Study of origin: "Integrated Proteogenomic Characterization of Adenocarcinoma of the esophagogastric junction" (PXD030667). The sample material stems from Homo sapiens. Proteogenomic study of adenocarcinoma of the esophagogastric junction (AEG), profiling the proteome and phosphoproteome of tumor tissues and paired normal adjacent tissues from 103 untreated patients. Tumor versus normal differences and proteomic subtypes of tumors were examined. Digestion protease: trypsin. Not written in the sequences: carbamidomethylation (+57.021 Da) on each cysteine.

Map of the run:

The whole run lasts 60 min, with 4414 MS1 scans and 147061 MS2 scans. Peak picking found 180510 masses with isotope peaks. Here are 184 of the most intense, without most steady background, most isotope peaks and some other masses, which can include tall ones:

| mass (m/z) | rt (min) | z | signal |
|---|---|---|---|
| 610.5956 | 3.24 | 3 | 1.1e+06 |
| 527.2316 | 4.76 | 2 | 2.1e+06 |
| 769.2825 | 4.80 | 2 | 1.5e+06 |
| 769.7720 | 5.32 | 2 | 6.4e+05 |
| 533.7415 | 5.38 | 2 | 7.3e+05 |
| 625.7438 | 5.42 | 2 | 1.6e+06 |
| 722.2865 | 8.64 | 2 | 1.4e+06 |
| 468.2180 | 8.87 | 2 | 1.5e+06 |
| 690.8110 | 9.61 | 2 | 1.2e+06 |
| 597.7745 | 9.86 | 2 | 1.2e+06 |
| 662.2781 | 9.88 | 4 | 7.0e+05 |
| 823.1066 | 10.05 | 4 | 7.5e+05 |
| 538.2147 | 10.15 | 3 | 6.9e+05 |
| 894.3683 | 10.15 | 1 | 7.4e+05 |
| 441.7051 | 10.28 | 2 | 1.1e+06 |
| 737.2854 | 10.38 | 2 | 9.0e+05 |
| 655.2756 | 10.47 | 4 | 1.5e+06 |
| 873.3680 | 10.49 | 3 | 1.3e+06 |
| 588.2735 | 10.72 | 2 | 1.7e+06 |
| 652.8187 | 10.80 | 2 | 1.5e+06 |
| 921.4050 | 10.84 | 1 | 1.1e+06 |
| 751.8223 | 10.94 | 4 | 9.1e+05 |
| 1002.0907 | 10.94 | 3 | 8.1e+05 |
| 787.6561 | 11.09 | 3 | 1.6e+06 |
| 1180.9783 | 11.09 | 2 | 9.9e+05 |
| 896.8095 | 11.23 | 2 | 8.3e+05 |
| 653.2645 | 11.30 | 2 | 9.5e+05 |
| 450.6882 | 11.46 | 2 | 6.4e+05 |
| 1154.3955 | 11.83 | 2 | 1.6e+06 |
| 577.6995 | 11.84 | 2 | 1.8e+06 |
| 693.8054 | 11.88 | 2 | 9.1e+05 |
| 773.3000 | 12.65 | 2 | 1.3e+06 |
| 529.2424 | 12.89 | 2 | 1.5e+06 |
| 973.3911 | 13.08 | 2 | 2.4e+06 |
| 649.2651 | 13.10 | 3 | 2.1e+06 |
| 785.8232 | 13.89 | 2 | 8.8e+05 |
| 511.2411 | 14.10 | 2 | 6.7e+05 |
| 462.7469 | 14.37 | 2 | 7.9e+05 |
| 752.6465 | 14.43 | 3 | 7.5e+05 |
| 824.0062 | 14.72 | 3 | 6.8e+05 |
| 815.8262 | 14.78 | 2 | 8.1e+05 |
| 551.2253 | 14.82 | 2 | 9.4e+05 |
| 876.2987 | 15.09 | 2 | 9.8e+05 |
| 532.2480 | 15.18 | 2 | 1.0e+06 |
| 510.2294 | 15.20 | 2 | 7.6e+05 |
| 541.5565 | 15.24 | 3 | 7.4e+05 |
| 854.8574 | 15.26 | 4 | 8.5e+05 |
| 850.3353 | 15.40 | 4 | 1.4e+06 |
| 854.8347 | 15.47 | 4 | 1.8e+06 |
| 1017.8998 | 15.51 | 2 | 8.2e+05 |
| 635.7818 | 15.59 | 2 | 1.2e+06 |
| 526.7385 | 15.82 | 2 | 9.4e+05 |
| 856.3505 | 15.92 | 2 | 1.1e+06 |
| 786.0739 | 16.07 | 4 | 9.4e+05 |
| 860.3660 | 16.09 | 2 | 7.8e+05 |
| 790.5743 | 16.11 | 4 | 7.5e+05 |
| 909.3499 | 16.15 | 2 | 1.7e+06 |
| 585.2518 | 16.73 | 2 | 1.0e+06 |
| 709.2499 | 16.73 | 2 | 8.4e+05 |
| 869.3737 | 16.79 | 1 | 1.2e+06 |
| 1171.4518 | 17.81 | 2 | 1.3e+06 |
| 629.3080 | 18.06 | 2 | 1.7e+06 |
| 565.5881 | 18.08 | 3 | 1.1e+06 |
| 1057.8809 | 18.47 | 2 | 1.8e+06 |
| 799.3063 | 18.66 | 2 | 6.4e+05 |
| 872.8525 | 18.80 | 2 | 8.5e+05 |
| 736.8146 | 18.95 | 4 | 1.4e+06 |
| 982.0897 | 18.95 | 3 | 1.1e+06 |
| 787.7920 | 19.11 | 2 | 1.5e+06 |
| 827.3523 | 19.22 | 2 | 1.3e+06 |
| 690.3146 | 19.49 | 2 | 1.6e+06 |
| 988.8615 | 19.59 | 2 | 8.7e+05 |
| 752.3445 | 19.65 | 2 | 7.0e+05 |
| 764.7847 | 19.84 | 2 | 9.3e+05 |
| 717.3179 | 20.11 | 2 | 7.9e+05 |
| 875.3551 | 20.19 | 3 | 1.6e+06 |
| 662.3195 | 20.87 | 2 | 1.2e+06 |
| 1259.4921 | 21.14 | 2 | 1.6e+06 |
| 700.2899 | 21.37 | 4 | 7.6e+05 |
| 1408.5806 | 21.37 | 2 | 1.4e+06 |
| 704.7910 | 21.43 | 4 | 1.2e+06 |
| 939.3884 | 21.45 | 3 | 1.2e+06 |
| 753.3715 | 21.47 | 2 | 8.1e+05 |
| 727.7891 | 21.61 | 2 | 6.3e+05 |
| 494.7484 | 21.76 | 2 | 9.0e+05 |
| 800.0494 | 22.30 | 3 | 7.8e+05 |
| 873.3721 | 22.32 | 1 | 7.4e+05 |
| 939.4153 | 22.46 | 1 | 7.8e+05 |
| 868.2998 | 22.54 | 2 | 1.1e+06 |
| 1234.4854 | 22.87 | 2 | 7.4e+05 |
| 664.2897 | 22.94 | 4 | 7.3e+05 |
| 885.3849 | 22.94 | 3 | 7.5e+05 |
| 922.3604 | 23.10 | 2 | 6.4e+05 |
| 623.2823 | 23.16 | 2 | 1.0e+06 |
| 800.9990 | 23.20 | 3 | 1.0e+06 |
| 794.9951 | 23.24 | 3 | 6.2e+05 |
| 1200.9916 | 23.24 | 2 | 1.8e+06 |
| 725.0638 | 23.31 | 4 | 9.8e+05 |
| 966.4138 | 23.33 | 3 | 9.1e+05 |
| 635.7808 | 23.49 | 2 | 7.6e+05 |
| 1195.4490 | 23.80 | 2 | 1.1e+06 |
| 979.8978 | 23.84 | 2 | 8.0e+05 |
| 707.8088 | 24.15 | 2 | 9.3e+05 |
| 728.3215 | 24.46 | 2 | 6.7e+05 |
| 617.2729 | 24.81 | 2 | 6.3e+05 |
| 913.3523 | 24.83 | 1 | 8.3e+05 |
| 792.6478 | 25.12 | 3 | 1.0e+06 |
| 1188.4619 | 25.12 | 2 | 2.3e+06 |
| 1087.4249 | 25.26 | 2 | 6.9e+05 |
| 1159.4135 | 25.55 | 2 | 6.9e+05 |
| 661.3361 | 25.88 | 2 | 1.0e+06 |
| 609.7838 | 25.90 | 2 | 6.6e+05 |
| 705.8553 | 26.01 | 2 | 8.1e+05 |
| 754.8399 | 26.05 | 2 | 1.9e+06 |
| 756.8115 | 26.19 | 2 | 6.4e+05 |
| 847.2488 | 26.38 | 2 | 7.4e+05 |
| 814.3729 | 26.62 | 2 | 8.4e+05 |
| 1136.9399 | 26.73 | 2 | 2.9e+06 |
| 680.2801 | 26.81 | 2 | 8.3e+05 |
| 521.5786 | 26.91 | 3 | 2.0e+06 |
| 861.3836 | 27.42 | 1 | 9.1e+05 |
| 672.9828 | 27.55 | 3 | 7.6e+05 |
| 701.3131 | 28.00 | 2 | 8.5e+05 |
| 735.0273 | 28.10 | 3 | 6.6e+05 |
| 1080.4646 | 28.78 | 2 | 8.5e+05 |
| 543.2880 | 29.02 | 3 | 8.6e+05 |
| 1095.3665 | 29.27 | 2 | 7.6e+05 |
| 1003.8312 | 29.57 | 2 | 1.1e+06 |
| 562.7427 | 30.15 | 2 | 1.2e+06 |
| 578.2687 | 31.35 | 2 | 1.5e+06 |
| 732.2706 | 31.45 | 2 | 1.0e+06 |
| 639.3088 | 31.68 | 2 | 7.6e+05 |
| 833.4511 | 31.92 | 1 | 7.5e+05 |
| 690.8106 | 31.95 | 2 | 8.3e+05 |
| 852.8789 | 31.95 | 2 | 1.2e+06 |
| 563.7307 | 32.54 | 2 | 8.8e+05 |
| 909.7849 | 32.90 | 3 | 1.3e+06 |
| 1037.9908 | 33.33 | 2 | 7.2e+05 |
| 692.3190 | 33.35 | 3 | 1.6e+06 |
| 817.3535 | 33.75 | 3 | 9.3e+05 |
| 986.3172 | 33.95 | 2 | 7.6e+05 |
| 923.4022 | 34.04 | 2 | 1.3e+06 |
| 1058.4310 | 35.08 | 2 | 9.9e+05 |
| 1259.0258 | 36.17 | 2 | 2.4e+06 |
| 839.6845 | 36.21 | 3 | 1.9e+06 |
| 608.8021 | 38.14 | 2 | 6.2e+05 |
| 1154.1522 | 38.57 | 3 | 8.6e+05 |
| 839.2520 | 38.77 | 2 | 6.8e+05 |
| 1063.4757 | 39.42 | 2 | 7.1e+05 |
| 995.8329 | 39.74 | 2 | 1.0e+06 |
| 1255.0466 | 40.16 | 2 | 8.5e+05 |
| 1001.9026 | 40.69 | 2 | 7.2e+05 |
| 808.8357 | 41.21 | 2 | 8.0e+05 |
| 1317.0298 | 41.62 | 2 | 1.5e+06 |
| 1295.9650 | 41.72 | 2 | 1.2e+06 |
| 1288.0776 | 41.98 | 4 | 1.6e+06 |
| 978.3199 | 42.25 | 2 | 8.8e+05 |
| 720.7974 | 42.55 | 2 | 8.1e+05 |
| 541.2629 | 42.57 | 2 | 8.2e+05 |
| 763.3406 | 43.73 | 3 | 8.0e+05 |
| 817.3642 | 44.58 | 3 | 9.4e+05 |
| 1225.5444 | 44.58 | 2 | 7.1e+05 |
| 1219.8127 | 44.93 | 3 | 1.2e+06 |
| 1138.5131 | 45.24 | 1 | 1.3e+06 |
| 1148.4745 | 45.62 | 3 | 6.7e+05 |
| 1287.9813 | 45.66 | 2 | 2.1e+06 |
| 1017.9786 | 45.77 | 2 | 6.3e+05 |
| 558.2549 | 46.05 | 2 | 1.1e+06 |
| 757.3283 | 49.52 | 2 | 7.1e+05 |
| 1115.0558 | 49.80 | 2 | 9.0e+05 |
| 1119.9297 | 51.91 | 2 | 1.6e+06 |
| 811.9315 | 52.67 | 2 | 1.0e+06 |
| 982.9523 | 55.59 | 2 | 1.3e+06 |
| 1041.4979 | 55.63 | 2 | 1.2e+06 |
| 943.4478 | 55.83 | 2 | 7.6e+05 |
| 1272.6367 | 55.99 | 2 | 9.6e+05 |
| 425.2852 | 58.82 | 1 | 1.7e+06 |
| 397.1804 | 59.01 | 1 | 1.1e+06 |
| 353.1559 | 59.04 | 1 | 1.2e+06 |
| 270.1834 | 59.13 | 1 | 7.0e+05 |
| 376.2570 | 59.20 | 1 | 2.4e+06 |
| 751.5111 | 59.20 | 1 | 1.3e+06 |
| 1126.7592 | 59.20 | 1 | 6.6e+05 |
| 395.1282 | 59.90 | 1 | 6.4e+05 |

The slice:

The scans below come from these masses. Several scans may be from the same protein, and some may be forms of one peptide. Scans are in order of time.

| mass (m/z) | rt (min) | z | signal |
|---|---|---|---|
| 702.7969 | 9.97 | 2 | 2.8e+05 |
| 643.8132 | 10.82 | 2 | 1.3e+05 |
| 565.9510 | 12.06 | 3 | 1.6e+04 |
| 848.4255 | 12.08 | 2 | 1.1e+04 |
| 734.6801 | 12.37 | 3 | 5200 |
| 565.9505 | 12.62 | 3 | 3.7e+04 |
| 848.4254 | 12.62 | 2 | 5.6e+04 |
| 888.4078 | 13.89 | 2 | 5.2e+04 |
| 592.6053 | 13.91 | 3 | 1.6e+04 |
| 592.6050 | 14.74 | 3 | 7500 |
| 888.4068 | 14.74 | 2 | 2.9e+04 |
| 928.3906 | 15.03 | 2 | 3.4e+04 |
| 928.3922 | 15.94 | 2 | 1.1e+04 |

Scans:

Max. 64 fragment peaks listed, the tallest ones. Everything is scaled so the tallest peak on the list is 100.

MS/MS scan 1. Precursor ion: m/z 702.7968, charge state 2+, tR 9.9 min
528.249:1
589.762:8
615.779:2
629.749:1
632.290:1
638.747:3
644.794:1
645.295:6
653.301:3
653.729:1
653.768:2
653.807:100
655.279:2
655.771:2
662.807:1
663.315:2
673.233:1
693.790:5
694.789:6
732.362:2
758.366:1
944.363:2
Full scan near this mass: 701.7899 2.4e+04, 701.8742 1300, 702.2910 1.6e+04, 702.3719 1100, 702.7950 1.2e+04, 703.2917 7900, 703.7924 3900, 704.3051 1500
Peptide: SFS[Phospho]RDRDEAGGK 0.50; alternatively S[Phospho]FSRDRDEAGGK 0.40
Too few site-determining ions to place the modification firmly.
Protein: Leiomodin-1 (LMOD1, P29536)
Ion assignments (first sequence): 653.807 -> p-98(2+), 693.790 -> p-18(2+), 732.362 -> y7, 944.363 -> b7, 629.749 -> b11(2+), 673.233 -> b5

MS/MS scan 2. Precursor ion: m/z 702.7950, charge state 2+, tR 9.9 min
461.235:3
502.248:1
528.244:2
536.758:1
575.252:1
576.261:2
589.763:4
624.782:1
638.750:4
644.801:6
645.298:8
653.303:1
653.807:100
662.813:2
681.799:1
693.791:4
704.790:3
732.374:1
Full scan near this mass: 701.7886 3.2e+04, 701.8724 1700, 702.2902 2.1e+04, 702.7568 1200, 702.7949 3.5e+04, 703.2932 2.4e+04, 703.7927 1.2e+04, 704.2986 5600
Peptide: SFS[Phospho]RDRDEAGGK 0.70; alternatively S[Phospho]FSRDRDEAGGK 0.20
Too few site-determining ions to place the modification firmly.
Protein: Leiomodin-1 (LMOD1, P29536)
Ion assignments (first sequence): 653.807 -> p-98(2+), 693.791 -> p-18(2+), 461.235 -> y5, 576.261 -> y6, 575.252 -> b5-98, 536.758 -> y10-98(2+), 732.374 -> y7, 502.248 -> y9(2+)

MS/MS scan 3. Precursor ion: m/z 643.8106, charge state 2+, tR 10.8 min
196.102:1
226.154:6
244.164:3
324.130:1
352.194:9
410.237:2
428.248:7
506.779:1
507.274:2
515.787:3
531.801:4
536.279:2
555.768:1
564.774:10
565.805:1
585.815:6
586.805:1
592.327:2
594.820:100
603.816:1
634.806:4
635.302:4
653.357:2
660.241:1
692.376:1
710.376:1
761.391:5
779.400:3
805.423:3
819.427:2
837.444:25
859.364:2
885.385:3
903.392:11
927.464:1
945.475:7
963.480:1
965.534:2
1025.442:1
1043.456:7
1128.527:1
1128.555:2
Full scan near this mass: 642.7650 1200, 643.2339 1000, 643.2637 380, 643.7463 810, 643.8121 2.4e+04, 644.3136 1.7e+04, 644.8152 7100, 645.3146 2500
Peptide: GS[Phospho]PKPSPQPSPK 0.99
Protein: Leiomodin-1 (LMOD1, P29536)
Ion assignments: 594.820 -> p-98(2+), 837.444 -> y8, 352.194 -> b4-98, 1043.456 -> b10, 945.475 -> b10-98, 428.248 -> y4, 226.154 -> y2-18, 761.391 -> b8-98, 531.801 -> y10(2+), 635.302 -> p-17(2+), 634.806 -> p-18(2+), 244.164 -> y2, 653.357 -> y6, 819.427 -> y8-18, 410.237 -> y4-18, 536.279 -> b6-98, 965.534 -> y9, 859.364 -> b8, 1025.442 -> b10-18

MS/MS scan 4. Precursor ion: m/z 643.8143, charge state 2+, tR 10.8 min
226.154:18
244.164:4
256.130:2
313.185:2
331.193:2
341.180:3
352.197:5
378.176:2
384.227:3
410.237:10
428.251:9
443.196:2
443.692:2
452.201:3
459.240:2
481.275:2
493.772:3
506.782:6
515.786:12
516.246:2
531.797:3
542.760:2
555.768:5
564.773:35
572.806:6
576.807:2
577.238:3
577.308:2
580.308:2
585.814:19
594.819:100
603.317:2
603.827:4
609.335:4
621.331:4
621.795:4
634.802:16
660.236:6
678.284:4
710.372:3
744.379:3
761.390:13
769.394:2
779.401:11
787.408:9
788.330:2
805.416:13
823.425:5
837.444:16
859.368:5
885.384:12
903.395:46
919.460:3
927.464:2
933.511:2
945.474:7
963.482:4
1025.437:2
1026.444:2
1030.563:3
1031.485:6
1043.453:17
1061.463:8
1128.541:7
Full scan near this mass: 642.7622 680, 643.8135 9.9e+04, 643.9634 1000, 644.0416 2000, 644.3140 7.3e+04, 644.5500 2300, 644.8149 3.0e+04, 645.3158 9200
The same precursor as scan 3 and at about the same time. Shared peaks include that scan's b8, b10, y2, y4, y8 and y10(2+).
Peptide: GS[Phospho]PKPSPQPSPK 0.70
Protein: Leiomodin-1 (LMOD1, P29536), if the peptide is right
Ion assignments: 594.819 -> p-98(2+), 226.154 -> y2-18, 1043.453 -> b10, 837.444 -> y8, 634.802 -> p-18(2+), 761.390 -> b8-98, 410.237 -> y4-18, 428.251 -> y4, 945.474 -> b10-98, 352.197 -> b4-98, 859.368 -> b8, 244.164 -> y2, 531.797 -> y10(2+), 1026.444 -> b10-18+i, 1025.437 -> b10-18, 331.193 -> y3, 313.185 -> y3-18

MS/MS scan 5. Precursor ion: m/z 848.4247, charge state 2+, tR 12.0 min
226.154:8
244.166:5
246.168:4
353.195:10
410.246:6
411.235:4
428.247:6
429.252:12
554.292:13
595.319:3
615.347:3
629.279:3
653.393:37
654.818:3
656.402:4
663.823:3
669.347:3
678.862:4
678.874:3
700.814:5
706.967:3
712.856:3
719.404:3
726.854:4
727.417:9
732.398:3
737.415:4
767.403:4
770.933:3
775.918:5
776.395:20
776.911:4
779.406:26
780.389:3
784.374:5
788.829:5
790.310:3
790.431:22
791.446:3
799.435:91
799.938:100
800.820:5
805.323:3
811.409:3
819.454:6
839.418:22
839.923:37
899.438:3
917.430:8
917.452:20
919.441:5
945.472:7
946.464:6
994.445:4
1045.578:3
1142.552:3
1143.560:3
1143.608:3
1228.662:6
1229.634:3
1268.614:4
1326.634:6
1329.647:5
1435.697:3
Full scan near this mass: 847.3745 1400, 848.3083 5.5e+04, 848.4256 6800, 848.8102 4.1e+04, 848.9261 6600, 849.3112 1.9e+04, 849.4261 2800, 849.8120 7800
Relative to scan 3, this peptide measures about 409.23 Da heavier. The peaks in common include that scan's y2 and y4. Moved by the same mass: scan 3's b8 to 1268.614 (b12 here).
Peptide: GSPKPSPQPS[Phospho]PKPSPK 0.98
Protein: Leiomodin-1 (LMOD1, P29536)
Ion assignments: 799.938 -> p-98(2+)+i, 799.435 -> p-98(2+), 653.393 -> y6, 839.923 -> p-17(2+), 779.406 -> b8, 839.418 -> p-18(2+), 776.395 -> y14(2+), 917.452 -> y8, 554.292 -> b6, 727.417 -> y14-98(2+), 226.154 -> y2-18, 945.472 -> b10-98, 1326.634 -> y12, 428.247 -> y4, 1228.662 -> y12-98, 410.246 -> y4-18, 244.166 -> y2, 1268.614 -> b12, 726.854 -> b14(2+), 767.403 -> y14-18(2+), 811.409 -> y15-17(2+), 899.438 -> y8-18, 663.823 -> y12(2+), 654.818 -> y12-18(2+), 1143.560 -> y10+i, 770.933 -> y15-98(2+), 678.874 -> y13-98(2+), 1142.552 -> y10

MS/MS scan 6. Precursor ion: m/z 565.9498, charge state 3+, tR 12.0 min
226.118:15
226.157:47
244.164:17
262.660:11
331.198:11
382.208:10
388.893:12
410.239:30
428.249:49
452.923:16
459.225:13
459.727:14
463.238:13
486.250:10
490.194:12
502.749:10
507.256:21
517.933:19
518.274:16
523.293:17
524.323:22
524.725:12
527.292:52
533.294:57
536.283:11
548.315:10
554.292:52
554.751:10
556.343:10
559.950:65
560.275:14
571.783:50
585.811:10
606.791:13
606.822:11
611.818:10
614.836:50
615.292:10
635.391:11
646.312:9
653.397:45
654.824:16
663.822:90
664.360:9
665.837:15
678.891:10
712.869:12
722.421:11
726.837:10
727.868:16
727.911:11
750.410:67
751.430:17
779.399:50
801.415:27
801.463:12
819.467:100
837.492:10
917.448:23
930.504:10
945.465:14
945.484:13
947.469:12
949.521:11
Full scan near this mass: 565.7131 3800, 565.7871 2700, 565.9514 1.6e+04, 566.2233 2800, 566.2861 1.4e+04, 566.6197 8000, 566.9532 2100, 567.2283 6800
Same neutral mass as scan 5, in a different charge state and at about the same time. Recurring here: that scan's b6, b8, b14(2+), y2, y4, y6, y8 and y12(2+).
Peptide: GSPKPSPQPS[Phospho]PKPSPK 0.99
Protein: Leiomodin-1 (LMOD1, P29536)
Ion assignments: 819.467 -> y8-98, 663.822 -> y12(2+), 559.950 -> p-18(3+), 533.294 -> p-98(3+), 554.292 -> b6, 614.836 -> y12-98(2+), 779.399 -> b8, 571.783 -> y10(2+), 428.249 -> y4, 653.397 -> y6, 410.239 -> y4-18, 917.448 -> y8, 507.256 -> internal PSPQP, 517.933 -> y14(3+), 244.164 -> y2, 654.824 -> y12-18(2+), 727.868 -> y13(2+), 226.118 -> internal PQ, 560.275 -> p-17(3+), 459.727 -> y8(2+)+i, 459.225 -> y8(2+), 606.791 -> y11-17(2+), 945.484 -> b10-98, 536.283 -> b6-18, 331.198 -> y3, 635.391 -> y6-18, 722.421 -> y7-98, 726.837 -> b14(2+), 678.891 -> y13-98(2+), 556.343 -> y5, 585.811 -> b12-98(2+), 615.292 -> y11(2+)

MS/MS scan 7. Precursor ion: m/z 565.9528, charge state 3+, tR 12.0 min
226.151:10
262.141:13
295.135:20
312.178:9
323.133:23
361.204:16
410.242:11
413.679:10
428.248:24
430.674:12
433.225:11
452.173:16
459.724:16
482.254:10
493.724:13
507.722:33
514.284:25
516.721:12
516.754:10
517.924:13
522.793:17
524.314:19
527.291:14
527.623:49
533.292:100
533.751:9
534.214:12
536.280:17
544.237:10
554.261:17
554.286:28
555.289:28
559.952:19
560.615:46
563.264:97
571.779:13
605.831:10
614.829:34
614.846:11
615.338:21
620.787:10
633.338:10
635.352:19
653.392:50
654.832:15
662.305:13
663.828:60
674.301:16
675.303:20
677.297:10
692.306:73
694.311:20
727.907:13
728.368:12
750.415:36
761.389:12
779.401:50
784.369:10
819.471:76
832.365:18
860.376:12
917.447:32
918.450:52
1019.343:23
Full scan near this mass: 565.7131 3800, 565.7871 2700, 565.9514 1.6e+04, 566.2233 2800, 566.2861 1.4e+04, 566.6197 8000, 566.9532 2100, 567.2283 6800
The same neutral mass as scan 5, at another charge and at about the same time. Shared peaks include scan 5's b6, b8, y4, y6, y8 and y12(2+).
Peptide: GSPKPSPQPS[Phospho]PKPSPK 0.90
Protein: Leiomodin-1 (LMOD1, P29536)
Ion assignments: 533.292 -> p-98(3+), 563.264 -> y10-17(2+), 819.471 -> y8-98, 663.828 -> y12(2+), 779.401 -> b8, 653.392 -> y6, 917.447 -> y8, 554.286 -> b6, 428.248 -> y4, 559.952 -> p-18(3+), 635.352 -> internal PKPSPQ, 522.793 -> y10-98(2+), 536.280 -> b6-18, 571.779 -> y10(2+), 761.389 -> b8-18, 614.846 -> y12-98(2+), 410.242 -> y4-18, 633.338 -> b7-18

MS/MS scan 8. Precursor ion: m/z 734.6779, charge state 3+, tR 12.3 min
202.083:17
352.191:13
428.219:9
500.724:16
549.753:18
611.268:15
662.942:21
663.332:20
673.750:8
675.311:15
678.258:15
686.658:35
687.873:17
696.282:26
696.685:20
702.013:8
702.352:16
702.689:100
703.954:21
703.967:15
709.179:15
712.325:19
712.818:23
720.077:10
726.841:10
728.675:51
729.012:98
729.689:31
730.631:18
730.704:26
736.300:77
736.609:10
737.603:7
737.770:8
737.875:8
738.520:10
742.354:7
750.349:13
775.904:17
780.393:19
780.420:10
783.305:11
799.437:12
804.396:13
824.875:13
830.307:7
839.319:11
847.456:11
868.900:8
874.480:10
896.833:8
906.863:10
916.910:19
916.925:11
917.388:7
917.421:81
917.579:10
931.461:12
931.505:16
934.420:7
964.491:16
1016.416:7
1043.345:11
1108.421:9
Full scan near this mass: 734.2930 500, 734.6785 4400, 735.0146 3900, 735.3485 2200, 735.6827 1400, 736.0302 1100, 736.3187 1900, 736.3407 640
Peptide: GSPKPSPQPSPKPS[Phospho]PKNS[Phospho]PK 0.20; alternatively GSPKPSPQPS[Phospho]PKPSPKNS[Phospho]PK 0.20
Too few site-determining ions to place the modification firmly.
Protein: Leiomodin-1 (LMOD1, P29536), if the peptide is right
Ion assignments (first sequence): 729.012 -> p-17(3+), 728.675 -> p-18(3+), 686.658 -> y18(3+), 663.332 -> y12-98(2+), 712.325 -> y12(2+), 775.904 -> y14-98(2+), 702.352 -> p-98(3+)+i, 611.268 -> y10-18(2+), 352.191 -> b4-18, 824.875 -> y14(2+), 750.349 -> y6, 847.456 -> b17-98(2+), 916.925 -> y16(2+), 726.841 -> b14(2+), 702.013 -> p-98(3+)

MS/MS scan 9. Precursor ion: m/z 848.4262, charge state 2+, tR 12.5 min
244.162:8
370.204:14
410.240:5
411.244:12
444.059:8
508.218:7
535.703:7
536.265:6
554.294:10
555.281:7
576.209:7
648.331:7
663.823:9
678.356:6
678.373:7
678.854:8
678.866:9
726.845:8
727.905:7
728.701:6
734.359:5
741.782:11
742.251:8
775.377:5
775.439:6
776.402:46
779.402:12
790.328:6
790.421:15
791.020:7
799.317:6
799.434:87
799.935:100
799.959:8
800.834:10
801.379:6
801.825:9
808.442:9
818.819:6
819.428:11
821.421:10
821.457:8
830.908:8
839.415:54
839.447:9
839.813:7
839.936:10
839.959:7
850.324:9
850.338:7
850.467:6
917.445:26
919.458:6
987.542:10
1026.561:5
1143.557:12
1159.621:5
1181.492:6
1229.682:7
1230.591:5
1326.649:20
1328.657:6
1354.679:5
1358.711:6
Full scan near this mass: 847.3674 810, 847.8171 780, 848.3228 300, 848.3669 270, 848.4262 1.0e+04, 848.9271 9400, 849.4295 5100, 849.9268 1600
Same neutral mass as scan 7, at another charge. A modification may sit on another residue here, which would move the fragments between the two sites. Shared peaks include that scan's b6, b8, y8 and y12(2+).
Peptide: GSPKPSPQPSPKPS[Phospho]PK 0.85
Protein: Leiomodin-1 (LMOD1, P29536)
Ion assignments: 799.935 -> p-98(2+)+i, 799.434 -> p-98(2+), 839.415 -> p-18(2+), 776.402 -> y14(2+), 917.445 -> y8, 1326.649 -> y12, 370.204 -> b4, 779.402 -> b8, 554.294 -> b6, 663.823 -> y12(2+), 244.162 -> y2, 726.845 -> b14(2+), 508.218 -> y4, 410.240 -> y4-98, 775.377 -> b15(2+)

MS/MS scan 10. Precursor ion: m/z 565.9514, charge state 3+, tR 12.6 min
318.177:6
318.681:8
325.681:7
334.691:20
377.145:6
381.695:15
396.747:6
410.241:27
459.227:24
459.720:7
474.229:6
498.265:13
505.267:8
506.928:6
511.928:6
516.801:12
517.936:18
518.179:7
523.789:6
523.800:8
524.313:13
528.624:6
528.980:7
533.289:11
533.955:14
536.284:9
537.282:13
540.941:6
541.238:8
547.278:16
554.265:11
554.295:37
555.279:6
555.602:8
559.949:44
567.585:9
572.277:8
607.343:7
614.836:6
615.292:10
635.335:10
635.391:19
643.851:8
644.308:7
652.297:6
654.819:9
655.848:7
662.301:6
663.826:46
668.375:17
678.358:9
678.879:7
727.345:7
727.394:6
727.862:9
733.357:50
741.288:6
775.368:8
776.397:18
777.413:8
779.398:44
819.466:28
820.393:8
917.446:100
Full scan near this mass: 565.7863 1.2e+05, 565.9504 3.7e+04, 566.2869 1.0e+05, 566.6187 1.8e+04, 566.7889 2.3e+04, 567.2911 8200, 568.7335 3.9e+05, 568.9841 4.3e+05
The same neutral mass as scan 5, in a different charge state. A modification may sit on another residue here, which would move the fragments between the two sites. The peaks in common include that scan's b6, b8, y8, y12(2+) and y14(2+).
Peptide: GSPKPSPQPSPKPS[Phospho]PK 0.99
Protein: Leiomodin-1 (LMOD1, P29536)
Ion assignments: 917.446 -> y8, 733.357 -> y6, 663.826 -> y12(2+), 559.949 -> p-18(3+), 779.398 -> b8, 554.295 -> b6, 819.466 -> y8-98, 410.241 -> y4-98, 459.227 -> y8(2+), 635.391 -> y6-98, 517.936 -> y14(3+), 776.397 -> y14(2+), 381.695 -> b8-17(2+), 533.289 -> p-98(3+), 615.292 -> y11(2+), 654.819 -> y12-18(2+), 727.862 -> y13(2+), 536.284 -> b6-18, 820.393 -> y7, 775.368 -> b15(2+), 678.879 -> y13-98(2+), 614.836 -> y12-98(2+)

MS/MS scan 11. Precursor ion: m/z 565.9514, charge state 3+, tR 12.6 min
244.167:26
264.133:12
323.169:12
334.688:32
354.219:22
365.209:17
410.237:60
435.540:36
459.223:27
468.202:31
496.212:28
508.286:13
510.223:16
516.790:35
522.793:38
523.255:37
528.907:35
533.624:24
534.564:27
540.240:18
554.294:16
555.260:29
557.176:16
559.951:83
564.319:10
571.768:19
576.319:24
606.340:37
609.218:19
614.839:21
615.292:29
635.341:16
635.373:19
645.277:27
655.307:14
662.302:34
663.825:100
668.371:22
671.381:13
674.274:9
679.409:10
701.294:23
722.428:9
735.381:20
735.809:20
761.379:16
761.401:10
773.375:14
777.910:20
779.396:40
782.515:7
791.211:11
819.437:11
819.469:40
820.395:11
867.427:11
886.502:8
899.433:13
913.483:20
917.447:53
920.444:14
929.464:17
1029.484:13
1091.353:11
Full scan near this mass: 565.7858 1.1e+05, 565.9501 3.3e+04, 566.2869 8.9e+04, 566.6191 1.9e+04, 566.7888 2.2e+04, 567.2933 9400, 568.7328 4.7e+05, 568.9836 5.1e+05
Same precursor as scan 10 and at about the same time. The peaks in common include that scan's b6, b8, y7, y8, y8(2+), y11(2+) and y12(2+).
Peptide: GSPKPSPQPSPKPS[Phospho]PK 0.98
Protein: Leiomodin-1 (LMOD1, P29536)
Ion assignments: 663.825 -> y12(2+), 559.951 -> p-18(3+), 410.237 -> y4-98, 917.447 -> y8, 819.469 -> y8-98, 779.396 -> b8, 522.793 -> y10-98(2+), 523.255 -> y9(2+), 615.292 -> y11(2+), 459.223 -> y8(2+), 244.167 -> y2, 614.839 -> y12-98(2+), 554.294 -> b6, 655.307 -> y12-17(2+), 899.433 -> y8-18, 323.169 -> internal PQP, 820.395 -> y7, 761.401 -> b8-18, 722.428 -> y7-98

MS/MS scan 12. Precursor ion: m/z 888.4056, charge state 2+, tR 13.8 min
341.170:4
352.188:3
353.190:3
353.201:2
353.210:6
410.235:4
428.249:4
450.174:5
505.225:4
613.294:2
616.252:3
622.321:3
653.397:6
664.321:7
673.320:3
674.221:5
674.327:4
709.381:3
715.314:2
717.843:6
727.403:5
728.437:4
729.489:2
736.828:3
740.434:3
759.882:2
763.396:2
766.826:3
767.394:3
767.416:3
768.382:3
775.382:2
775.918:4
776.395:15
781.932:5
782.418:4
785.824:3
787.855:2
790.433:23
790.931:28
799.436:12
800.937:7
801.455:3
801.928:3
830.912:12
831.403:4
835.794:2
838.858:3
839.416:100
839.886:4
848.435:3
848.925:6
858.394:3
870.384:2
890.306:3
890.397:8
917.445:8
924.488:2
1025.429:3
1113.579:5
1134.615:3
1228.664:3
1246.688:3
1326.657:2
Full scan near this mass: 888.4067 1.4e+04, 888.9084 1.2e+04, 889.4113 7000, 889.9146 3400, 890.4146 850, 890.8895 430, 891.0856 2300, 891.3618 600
Against scan 9, this peptide measures about 79.96 Da heavier. Shared peaks include scan 9's y8, y12 and y14(2+). Shifted by that mass, divided by the ion's charge: scan 9's b4 to 450.174, b14(2+) to 766.826.
Peptide: GS[Phospho]PKPSPQPS[Phospho]PKPSPK 0.65; alternatively GS[Phospho]PKPS[Phospho]PQPSPKPSPK 0.25
Too few site-determining ions to place the modification firmly.
Protein: Leiomodin-1 (LMOD1, P29536)
Ion assignments (first sequence): 839.416 -> p-98(2+), 776.395 -> y14(2+), 917.445 -> y8, 717.843 -> b14-98(2+), 653.397 -> y6, 727.403 -> y14-98(2+), 450.174 -> b4, 410.235 -> y4-18, 674.327 -> b13-98(2+), 428.249 -> y4, 616.252 -> b6-18, 767.394 -> y14-18(2+), 766.826 -> b14(2+), 1228.664 -> y12-98, 1326.657 -> y12, 715.314 -> internal PQPS[Phospho]PK

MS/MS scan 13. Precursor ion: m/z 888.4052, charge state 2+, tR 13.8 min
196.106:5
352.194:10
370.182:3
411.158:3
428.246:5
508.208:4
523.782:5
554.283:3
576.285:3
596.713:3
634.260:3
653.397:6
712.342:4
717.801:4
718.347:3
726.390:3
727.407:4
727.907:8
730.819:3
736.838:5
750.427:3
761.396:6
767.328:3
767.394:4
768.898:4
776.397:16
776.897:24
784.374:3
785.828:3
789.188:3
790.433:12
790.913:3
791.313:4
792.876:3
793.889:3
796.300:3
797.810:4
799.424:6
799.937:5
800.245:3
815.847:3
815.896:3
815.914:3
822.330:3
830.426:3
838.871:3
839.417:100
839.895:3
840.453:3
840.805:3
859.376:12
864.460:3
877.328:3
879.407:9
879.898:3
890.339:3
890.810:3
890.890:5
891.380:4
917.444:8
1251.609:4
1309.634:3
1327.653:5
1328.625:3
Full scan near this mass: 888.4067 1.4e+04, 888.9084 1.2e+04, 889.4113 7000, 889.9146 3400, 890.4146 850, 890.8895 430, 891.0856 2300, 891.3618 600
Compared with scan 9, this peptide measures about 79.96 Da heavier. Recurring here: that scan's y8 and y14(2+). Moved by the same mass: scan 9's b6 to 634.260, b8 to 859.376.
Peptide: GS[Phospho]PKPSPQPS[Phospho]PKPSPK 0.85
Protein: Leiomodin-1 (LMOD1, P29536)
Ion assignments: 839.417 -> p-98(2+), 776.897 -> y14(2+)+i, 776.397 -> y14(2+), 859.376 -> b8, 352.194 -> b4-98, 879.407 -> p-18(2+), 917.444 -> y8, 761.396 -> b8-98, 653.397 -> y6, 428.246 -> y4, 727.407 -> y14-98(2+), 767.394 -> y14-18(2+), 634.260 -> b6, 879.898 -> p-17(2+), 1309.634 -> y12-17

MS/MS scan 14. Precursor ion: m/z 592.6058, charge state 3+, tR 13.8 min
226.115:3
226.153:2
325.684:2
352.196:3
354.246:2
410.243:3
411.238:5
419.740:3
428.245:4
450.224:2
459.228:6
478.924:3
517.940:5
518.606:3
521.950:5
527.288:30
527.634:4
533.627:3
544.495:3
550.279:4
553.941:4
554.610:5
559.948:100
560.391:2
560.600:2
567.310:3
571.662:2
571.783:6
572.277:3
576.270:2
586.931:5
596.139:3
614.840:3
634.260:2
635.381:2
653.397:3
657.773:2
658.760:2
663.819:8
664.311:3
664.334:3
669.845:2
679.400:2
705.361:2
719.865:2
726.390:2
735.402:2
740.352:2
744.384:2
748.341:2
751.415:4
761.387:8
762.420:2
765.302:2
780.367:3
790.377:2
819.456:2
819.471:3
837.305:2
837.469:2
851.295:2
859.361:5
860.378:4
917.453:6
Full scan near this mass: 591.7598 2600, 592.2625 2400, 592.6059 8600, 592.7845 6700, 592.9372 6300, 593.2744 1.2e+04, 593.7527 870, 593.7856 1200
Same neutral mass as scan 13, in a different charge state and at about the same time. The peaks in common include that scan's b6, b8, y4, y6 and y8.
Peptide: GS[Phospho]PKPSPQPS[Phospho]PKPSPK 0.85
Protein: Leiomodin-1 (LMOD1, P29536)
Ion assignments: 559.948 -> p-98(3+), 761.387 -> b8-98, 663.819 -> y12(2+), 571.783 -> y10(2+), 917.453 -> y8, 459.228 -> y8(2+), 859.361 -> b8, 586.931 -> p-17(3+), 428.245 -> y4, 352.196 -> b4-98, 653.397 -> y6, 410.243 -> y4-18, 614.840 -> y12-98(2+), 819.471 -> y8-98, 450.224 -> y8-18(2+), 226.153 -> y2-18, 634.260 -> b6, 635.381 -> y6-18

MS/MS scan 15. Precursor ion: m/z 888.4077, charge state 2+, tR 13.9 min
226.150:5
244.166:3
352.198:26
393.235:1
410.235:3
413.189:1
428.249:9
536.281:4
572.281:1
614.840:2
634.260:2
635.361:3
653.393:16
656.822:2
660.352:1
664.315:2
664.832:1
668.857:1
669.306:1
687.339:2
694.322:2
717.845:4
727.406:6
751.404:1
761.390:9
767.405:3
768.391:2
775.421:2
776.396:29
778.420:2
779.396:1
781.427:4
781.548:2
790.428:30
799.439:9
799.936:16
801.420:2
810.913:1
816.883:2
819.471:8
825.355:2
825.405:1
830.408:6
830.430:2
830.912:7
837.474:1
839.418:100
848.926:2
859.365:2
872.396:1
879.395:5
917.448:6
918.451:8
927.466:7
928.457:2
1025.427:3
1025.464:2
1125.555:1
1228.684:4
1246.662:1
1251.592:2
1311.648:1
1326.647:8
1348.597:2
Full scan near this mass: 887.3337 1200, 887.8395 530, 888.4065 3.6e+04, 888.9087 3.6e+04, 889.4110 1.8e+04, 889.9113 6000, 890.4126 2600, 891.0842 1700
Same precursor as scan 13 and at about the same time. Recurring here: scan 13's b6, b8, y4, y6, y8 and y14(2+).
Peptide: GS[Phospho]PKPSPQPS[Phospho]PKPSPK 0.99
Protein: Leiomodin-1 (LMOD1, P29536)
Ion assignments: 839.418 -> p-98(2+), 776.396 -> y14(2+), 352.198 -> b4-98, 653.393 -> y6, 428.249 -> y4, 761.390 -> b8-98, 1326.647 -> y12, 819.471 -> y8-98, 727.406 -> y14-98(2+), 917.448 -> y8, 879.395 -> p-18(2+), 1228.684 -> y12-98, 536.281 -> b6-98, 717.845 -> b14-98(2+), 410.235 -> y4-18, 767.405 -> y14-18(2+), 244.166 -> y2, 1025.427 -> b10-98, 859.365 -> b8, 634.260 -> b6, 614.840 -> y12-98(2+), 810.913 -> y15-98(2+)

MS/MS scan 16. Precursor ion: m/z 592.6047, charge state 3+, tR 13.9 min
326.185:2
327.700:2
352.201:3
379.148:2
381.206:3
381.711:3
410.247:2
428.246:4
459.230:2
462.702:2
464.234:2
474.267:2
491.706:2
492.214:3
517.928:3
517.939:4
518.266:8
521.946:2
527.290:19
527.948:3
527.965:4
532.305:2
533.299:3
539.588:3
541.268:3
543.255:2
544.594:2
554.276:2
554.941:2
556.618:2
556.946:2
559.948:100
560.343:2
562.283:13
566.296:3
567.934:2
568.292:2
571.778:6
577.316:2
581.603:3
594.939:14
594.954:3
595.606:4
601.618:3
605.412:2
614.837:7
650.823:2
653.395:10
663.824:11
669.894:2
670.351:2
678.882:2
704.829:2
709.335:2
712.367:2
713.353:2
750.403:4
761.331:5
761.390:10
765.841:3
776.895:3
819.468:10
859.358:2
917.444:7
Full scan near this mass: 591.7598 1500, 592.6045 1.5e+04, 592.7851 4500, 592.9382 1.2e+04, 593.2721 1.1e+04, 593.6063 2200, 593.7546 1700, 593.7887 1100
The same precursor as scan 14 and at about the same time. The peaks in common include scan 14's b8, y4, y6, y8, y8(2+), y10(2+) and y12(2+).
Peptide: GS[Phospho]PKPSPQPS[Phospho]PKPSPK 0.90
Protein: Leiomodin-1 (LMOD1, P29536)
Ion assignments: 559.948 -> p-98(3+), 663.824 -> y12(2+), 653.395 -> y6, 819.468 -> y8-98, 761.390 -> b8-98, 917.444 -> y8, 614.837 -> y12-98(2+), 571.778 -> y10(2+), 428.246 -> y4, 352.201 -> b4-98, 381.206 -> b8-98(2+), 474.267 -> y9-98(2+), 410.247 -> y4-18, 459.230 -> y8(2+), 859.358 -> b8, 678.882 -> y13-98(2+)

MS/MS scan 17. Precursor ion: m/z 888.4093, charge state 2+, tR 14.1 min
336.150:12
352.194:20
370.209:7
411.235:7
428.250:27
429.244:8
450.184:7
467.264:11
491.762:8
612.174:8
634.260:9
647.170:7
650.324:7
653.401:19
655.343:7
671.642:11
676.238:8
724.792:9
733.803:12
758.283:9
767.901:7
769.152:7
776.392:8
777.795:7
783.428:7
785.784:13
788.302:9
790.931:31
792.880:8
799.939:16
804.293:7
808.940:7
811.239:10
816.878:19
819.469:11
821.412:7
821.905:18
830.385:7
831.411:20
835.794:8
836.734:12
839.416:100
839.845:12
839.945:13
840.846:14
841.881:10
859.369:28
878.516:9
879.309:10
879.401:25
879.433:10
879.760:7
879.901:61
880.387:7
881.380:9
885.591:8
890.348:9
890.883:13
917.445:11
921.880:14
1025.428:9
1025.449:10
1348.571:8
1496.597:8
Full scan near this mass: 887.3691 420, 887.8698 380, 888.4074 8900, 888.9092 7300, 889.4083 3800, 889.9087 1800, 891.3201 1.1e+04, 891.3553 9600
The same precursor as scan 15 and at about the same time. A modification may sit on another residue here, which would move the fragments between the two sites. Recurring here: that scan's b6, b8, y4, y6 and y8.
Peptide: GSPKPS[Phospho]PQPS[Phospho]PKPSPK 0.75; alternatively GS[Phospho]PKPSPQPS[Phospho]PKPSPK 0.15
Too few site-determining ions to place the modification firmly.
Protein: Leiomodin-1 (LMOD1, P29536)
Ion assignments (first sequence): 839.416 -> p-98(2+), 879.901 -> p-17(2+), 859.369 -> b8, 428.250 -> y4, 879.401 -> p-18(2+), 352.194 -> b4-18, 653.401 -> y6, 917.445 -> y8, 819.469 -> y8-98, 467.264 -> b5, 1025.449 -> b10-98, 634.260 -> b6, 1348.571 -> b12, 370.209 -> b4

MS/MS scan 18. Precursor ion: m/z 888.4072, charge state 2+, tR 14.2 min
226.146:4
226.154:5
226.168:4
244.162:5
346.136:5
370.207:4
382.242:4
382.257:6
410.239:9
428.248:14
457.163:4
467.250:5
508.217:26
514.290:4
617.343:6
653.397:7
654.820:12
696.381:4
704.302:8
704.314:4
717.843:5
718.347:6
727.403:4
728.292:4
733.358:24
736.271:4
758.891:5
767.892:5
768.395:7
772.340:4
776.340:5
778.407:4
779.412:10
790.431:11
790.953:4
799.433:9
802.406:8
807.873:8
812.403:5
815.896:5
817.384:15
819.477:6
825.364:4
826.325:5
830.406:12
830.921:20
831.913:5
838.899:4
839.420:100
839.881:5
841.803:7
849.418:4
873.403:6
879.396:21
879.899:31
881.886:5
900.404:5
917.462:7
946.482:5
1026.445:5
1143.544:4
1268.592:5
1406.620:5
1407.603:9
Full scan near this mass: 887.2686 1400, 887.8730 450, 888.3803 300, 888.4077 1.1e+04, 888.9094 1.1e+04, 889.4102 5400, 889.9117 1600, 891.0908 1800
Peptide: GSPKPS[Phospho]PQPSPKPS[Phospho]PK 0.35; alternatively GSPKPS[Phospho]PQPS[Phospho]PKPSPK 0.30; alternatively GSPKPSPQPS[Phospho]PKPS[Phospho]PK 0.25
Too few site-determining ions to place the modification firmly.
Protein: Leiomodin-1 (LMOD1, P29536)
Ion assignments (first sequence): 839.420 -> p-98(2+), 879.899 -> p-17(2+), 508.217 -> y4, 733.358 -> y6, 879.396 -> p-18(2+), 654.820 -> y12-98(2+), 410.239 -> y4-98, 807.873 -> y14-17(2+), 917.462 -> y8, 819.477 -> y8-98, 718.347 -> b14-98(2+)+i, 717.843 -> b14-98(2+), 244.162 -> y2, 226.154 -> y2-18, 1268.592 -> b12, 1406.620 -> y12, 1026.445 -> b10-17, 370.207 -> b4

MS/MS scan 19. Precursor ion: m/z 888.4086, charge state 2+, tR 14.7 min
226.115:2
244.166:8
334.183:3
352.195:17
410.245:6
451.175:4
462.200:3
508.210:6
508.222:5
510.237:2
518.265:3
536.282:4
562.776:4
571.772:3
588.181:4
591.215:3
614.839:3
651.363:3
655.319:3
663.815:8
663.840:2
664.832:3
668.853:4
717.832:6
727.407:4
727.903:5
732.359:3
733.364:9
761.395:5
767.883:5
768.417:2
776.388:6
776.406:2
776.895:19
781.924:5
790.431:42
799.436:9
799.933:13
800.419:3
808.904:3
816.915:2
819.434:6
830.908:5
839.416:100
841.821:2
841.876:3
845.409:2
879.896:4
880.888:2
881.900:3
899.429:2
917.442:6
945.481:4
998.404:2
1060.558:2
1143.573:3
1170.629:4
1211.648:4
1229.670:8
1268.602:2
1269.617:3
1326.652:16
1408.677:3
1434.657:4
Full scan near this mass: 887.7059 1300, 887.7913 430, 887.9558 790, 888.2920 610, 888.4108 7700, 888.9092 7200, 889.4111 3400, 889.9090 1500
The same precursor as scan 15. A modification may sit on another residue here, which would move the fragments between the two sites. Shared peaks include that scan's y2, y8, y12 and y14(2+).
Peptide: GS[Phospho]PKPSPQPSPKPS[Phospho]PK 0.90
Protein: Leiomodin-1 (LMOD1, P29536)
Ion assignments: 839.416 -> p-98(2+), 352.195 -> b4-98, 1326.652 -> y12, 733.364 -> y6, 244.166 -> y2, 663.815 -> y12(2+), 717.832 -> b14-98(2+), 410.245 -> y4-98, 917.442 -> y8, 508.222 -> y4, 761.395 -> b8-98, 767.883 -> y14-17(2+), 727.903 -> y14-98(2+)+i, 945.481 -> b10-98, 727.407 -> y14-98(2+), 1434.657 -> b14-98, 879.896 -> p-17(2+), 562.776 -> y10-18(2+), 1170.629 -> b12-98, 536.282 -> b6-98, 655.319 -> y12-17(2+), 614.839 -> y12-98(2+), 899.429 -> y8-18, 1268.602 -> b12, 776.406 -> y14(2+)

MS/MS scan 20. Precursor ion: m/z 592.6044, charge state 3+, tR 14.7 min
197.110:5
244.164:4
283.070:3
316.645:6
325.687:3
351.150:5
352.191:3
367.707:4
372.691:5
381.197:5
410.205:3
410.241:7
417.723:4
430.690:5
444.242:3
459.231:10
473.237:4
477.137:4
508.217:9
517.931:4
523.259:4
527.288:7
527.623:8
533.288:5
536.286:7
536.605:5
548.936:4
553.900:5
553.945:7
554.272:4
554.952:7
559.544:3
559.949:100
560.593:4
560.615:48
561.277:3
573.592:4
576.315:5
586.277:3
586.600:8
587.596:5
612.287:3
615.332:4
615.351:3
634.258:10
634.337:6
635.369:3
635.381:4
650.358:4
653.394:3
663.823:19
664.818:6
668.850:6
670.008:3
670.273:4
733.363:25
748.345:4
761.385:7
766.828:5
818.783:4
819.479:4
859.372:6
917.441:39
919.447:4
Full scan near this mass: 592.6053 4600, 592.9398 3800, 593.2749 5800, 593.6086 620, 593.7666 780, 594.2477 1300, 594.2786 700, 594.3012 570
Same precursor as scan 16. A modification may sit on another residue here, which would move the fragments between the two sites. The peaks in common include that scan's b8, y8, y8(2+) and y12(2+).
Peptide: GS[Phospho]PKPSPQPSPKPS[Phospho]PK 0.98
Protein: Leiomodin-1 (LMOD1, P29536)
Ion assignments: 559.949 -> p-98(3+), 917.441 -> y8, 733.363 -> y6, 663.823 -> y12(2+), 634.258 -> b6, 459.231 -> y8(2+), 508.217 -> y4, 586.600 -> p-18(3+), 410.241 -> y4-98, 536.286 -> b6-98, 761.385 -> b8-98, 634.337 -> b13-98(2+), 859.372 -> b8, 766.828 -> b14(2+), 381.197 -> b8-98(2+), 244.164 -> y2, 473.237 -> b10-98(2+), 635.381 -> y6-98, 819.479 -> y8-98, 517.931 -> y14(3+), 523.259 -> y9(2+), 410.205 -> internal PSPQ, 352.191 -> b4-98

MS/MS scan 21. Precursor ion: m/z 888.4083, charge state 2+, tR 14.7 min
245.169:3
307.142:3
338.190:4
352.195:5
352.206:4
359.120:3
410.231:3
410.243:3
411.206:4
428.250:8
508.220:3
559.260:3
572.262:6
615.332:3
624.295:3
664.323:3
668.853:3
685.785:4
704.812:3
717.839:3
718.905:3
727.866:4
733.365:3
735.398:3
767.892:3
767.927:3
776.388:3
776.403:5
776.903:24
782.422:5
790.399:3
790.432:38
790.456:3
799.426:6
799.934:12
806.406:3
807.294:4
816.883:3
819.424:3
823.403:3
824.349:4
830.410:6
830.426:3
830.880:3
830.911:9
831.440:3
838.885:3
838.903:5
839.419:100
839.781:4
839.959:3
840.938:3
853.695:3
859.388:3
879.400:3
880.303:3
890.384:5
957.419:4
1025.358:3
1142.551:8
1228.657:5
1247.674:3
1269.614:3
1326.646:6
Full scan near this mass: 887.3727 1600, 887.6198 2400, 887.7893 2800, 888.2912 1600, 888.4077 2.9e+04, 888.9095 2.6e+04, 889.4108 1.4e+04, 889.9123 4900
Same precursor as scan 19 and at about the same time. Recurring here: that scan's y4, y6, y12 and y14(2+).
Peptide: GS[Phospho]PKPSPQPSPKPS[Phospho]PK 0.85
Protein: Leiomodin-1 (LMOD1, P29536)
Ion assignments: 839.419 -> p-98(2+), 1142.551 -> y10, 1326.646 -> y12, 776.403 -> y14(2+), 1228.657 -> y12-98, 352.195 -> b4-98, 727.866 -> y13(2+), 879.400 -> p-18(2+), 508.220 -> y4, 767.892 -> y14-17(2+), 717.839 -> b14-98(2+), 733.365 -> y6, 410.243 -> y4-98

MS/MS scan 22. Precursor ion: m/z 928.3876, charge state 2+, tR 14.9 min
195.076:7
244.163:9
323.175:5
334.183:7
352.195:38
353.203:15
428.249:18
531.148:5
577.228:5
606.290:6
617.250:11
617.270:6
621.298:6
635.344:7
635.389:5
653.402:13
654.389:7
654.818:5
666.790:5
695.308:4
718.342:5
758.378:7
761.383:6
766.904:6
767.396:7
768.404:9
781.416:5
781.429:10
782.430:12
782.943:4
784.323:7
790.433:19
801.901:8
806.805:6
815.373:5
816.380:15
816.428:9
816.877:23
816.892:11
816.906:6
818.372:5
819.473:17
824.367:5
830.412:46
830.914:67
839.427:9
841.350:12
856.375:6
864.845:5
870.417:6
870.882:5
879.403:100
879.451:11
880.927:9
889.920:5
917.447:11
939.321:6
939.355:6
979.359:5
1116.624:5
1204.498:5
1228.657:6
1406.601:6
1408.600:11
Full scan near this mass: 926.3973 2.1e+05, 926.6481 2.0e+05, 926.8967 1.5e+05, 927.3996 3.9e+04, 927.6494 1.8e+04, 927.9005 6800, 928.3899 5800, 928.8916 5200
Against scan 19, this peptide measures about 79.96 Da heavier. Shared peaks include that scan's y2 and y8. Shifted by that mass, divided by the ion's charge: scan 19's y12 to 1406.601, y14(2+) to 816.380.
Peptide: GS[Phospho]PKPS[Phospho]PQPS[Phospho]PKPSPK 0.75
Protein: Leiomodin-1 (LMOD1, P29536), if the peptide is right
Ion assignments: 879.403 -> p-98(2+), 352.195 -> b4-98, 816.877 -> y14(2+)+i, 428.249 -> y4, 819.473 -> y8-98, 816.380 -> y14(2+), 653.402 -> y6, 841.350 -> b8-98, 917.447 -> y8, 244.163 -> y2, 767.396 -> y14-98(2+), 606.290 -> y11-98(2+), 1406.601 -> y12, 939.321 -> b8, 806.805 -> b14(2+), 654.818 -> y12-98(2+), 635.389 -> y6-18, 695.308 -> y12-17(2+)

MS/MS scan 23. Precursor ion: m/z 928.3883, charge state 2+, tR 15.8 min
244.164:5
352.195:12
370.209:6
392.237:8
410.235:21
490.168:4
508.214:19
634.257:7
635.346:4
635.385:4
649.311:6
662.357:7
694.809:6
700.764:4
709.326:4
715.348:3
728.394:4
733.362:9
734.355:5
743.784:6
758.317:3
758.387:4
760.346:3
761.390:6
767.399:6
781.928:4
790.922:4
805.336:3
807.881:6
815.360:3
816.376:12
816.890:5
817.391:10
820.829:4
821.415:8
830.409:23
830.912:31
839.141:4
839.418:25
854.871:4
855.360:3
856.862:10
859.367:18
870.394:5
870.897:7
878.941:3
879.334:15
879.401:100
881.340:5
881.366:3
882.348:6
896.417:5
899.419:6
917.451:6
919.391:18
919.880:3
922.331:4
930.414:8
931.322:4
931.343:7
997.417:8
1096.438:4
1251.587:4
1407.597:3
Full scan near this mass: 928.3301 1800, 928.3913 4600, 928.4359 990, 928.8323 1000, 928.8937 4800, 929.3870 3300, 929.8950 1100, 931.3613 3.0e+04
Compared with scan 19, the neutral mass is about 79.96 Da heavier. Recurring here: scan 19's y2, y4 and y6. Moved by the same mass: that scan's y8 to 997.417.
Peptide: GSPKPS[Phospho]PQPS[Phospho]PKPS[Phospho]PK 0.65; alternatively GS[Phospho]PKPSPQPS[Phospho]PKPS[Phospho]PK 0.20
Too few site-determining ions to place the modification firmly.
Protein: Leiomodin-1 (LMOD1, P29536)
Ion assignments (first sequence): 879.401 -> p-98(2+), 410.235 -> y4-98, 508.214 -> y4, 919.391 -> p-18(2+), 859.367 -> b8, 352.195 -> b4-18, 733.362 -> y6, 997.417 -> y8, 634.257 -> b6, 694.809 -> y12-98(2+), 882.348 -> y7-18, 370.209 -> b4, 761.390 -> b8-98, 743.784 -> y12(2+), 244.164 -> y2, 635.385 -> y6-98, 490.168 -> internal PS[Phospho]PQ, 715.348 -> y6-18, 919.880 -> p-17(2+)

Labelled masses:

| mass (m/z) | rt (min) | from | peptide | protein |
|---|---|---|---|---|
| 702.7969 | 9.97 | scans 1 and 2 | SFS[Phospho]RDRDEAGGK (site uncertain) | LMOD1 |
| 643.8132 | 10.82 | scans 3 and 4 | GS[Phospho]PKPSPQPSPK | LMOD1 |
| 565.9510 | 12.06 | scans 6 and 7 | GSPKPSPQPS[Phospho]PKPSPK | LMOD1 |
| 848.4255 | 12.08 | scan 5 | GSPKPSPQPS[Phospho]PKPSPK | LMOD1 |
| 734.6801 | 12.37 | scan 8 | GSPKPSPQPSPKPS[Phospho]PKNS[Phospho]PK (only a guess) | LMOD1, if the peptide is right |
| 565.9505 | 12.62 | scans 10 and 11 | GSPKPSPQPSPKPS[Phospho]PK | LMOD1 |
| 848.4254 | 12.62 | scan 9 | GSPKPSPQPSPKPS[Phospho]PK | LMOD1 |
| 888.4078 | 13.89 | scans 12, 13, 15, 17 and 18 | GS[Phospho]PKPSPQPS[Phospho]PKPSPK | LMOD1 |
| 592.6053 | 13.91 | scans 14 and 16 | GS[Phospho]PKPSPQPS[Phospho]PKPSPK | LMOD1 |
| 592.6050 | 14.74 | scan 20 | GS[Phospho]PKPSPQPSPKPS[Phospho]PK | LMOD1 |
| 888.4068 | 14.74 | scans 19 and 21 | GS[Phospho]PKPSPQPSPKPS[Phospho]PK | LMOD1 |
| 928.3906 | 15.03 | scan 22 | GS[Phospho]PKPS[Phospho]PQPS[Phospho]PKPSPK (uncertain) | LMOD1, if the peptide is right |
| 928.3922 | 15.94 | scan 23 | GSPKPS[Phospho]PQPS[Phospho]PKPS[Phospho]PK (site uncertain) | LMOD1 |

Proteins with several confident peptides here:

- Scans 1, 2, 3, 5, 6, 7, 9, 10, 11, 12, 13, 14, 15, 16, 17, 18, 19, 20, 21 and 23: 3 peptides of Leiomodin-1 (LMOD1, P29536). These scans cover residues 133-144 and 507-522 of its 600 residues. Scans 4, 8 and 22 may belong here too.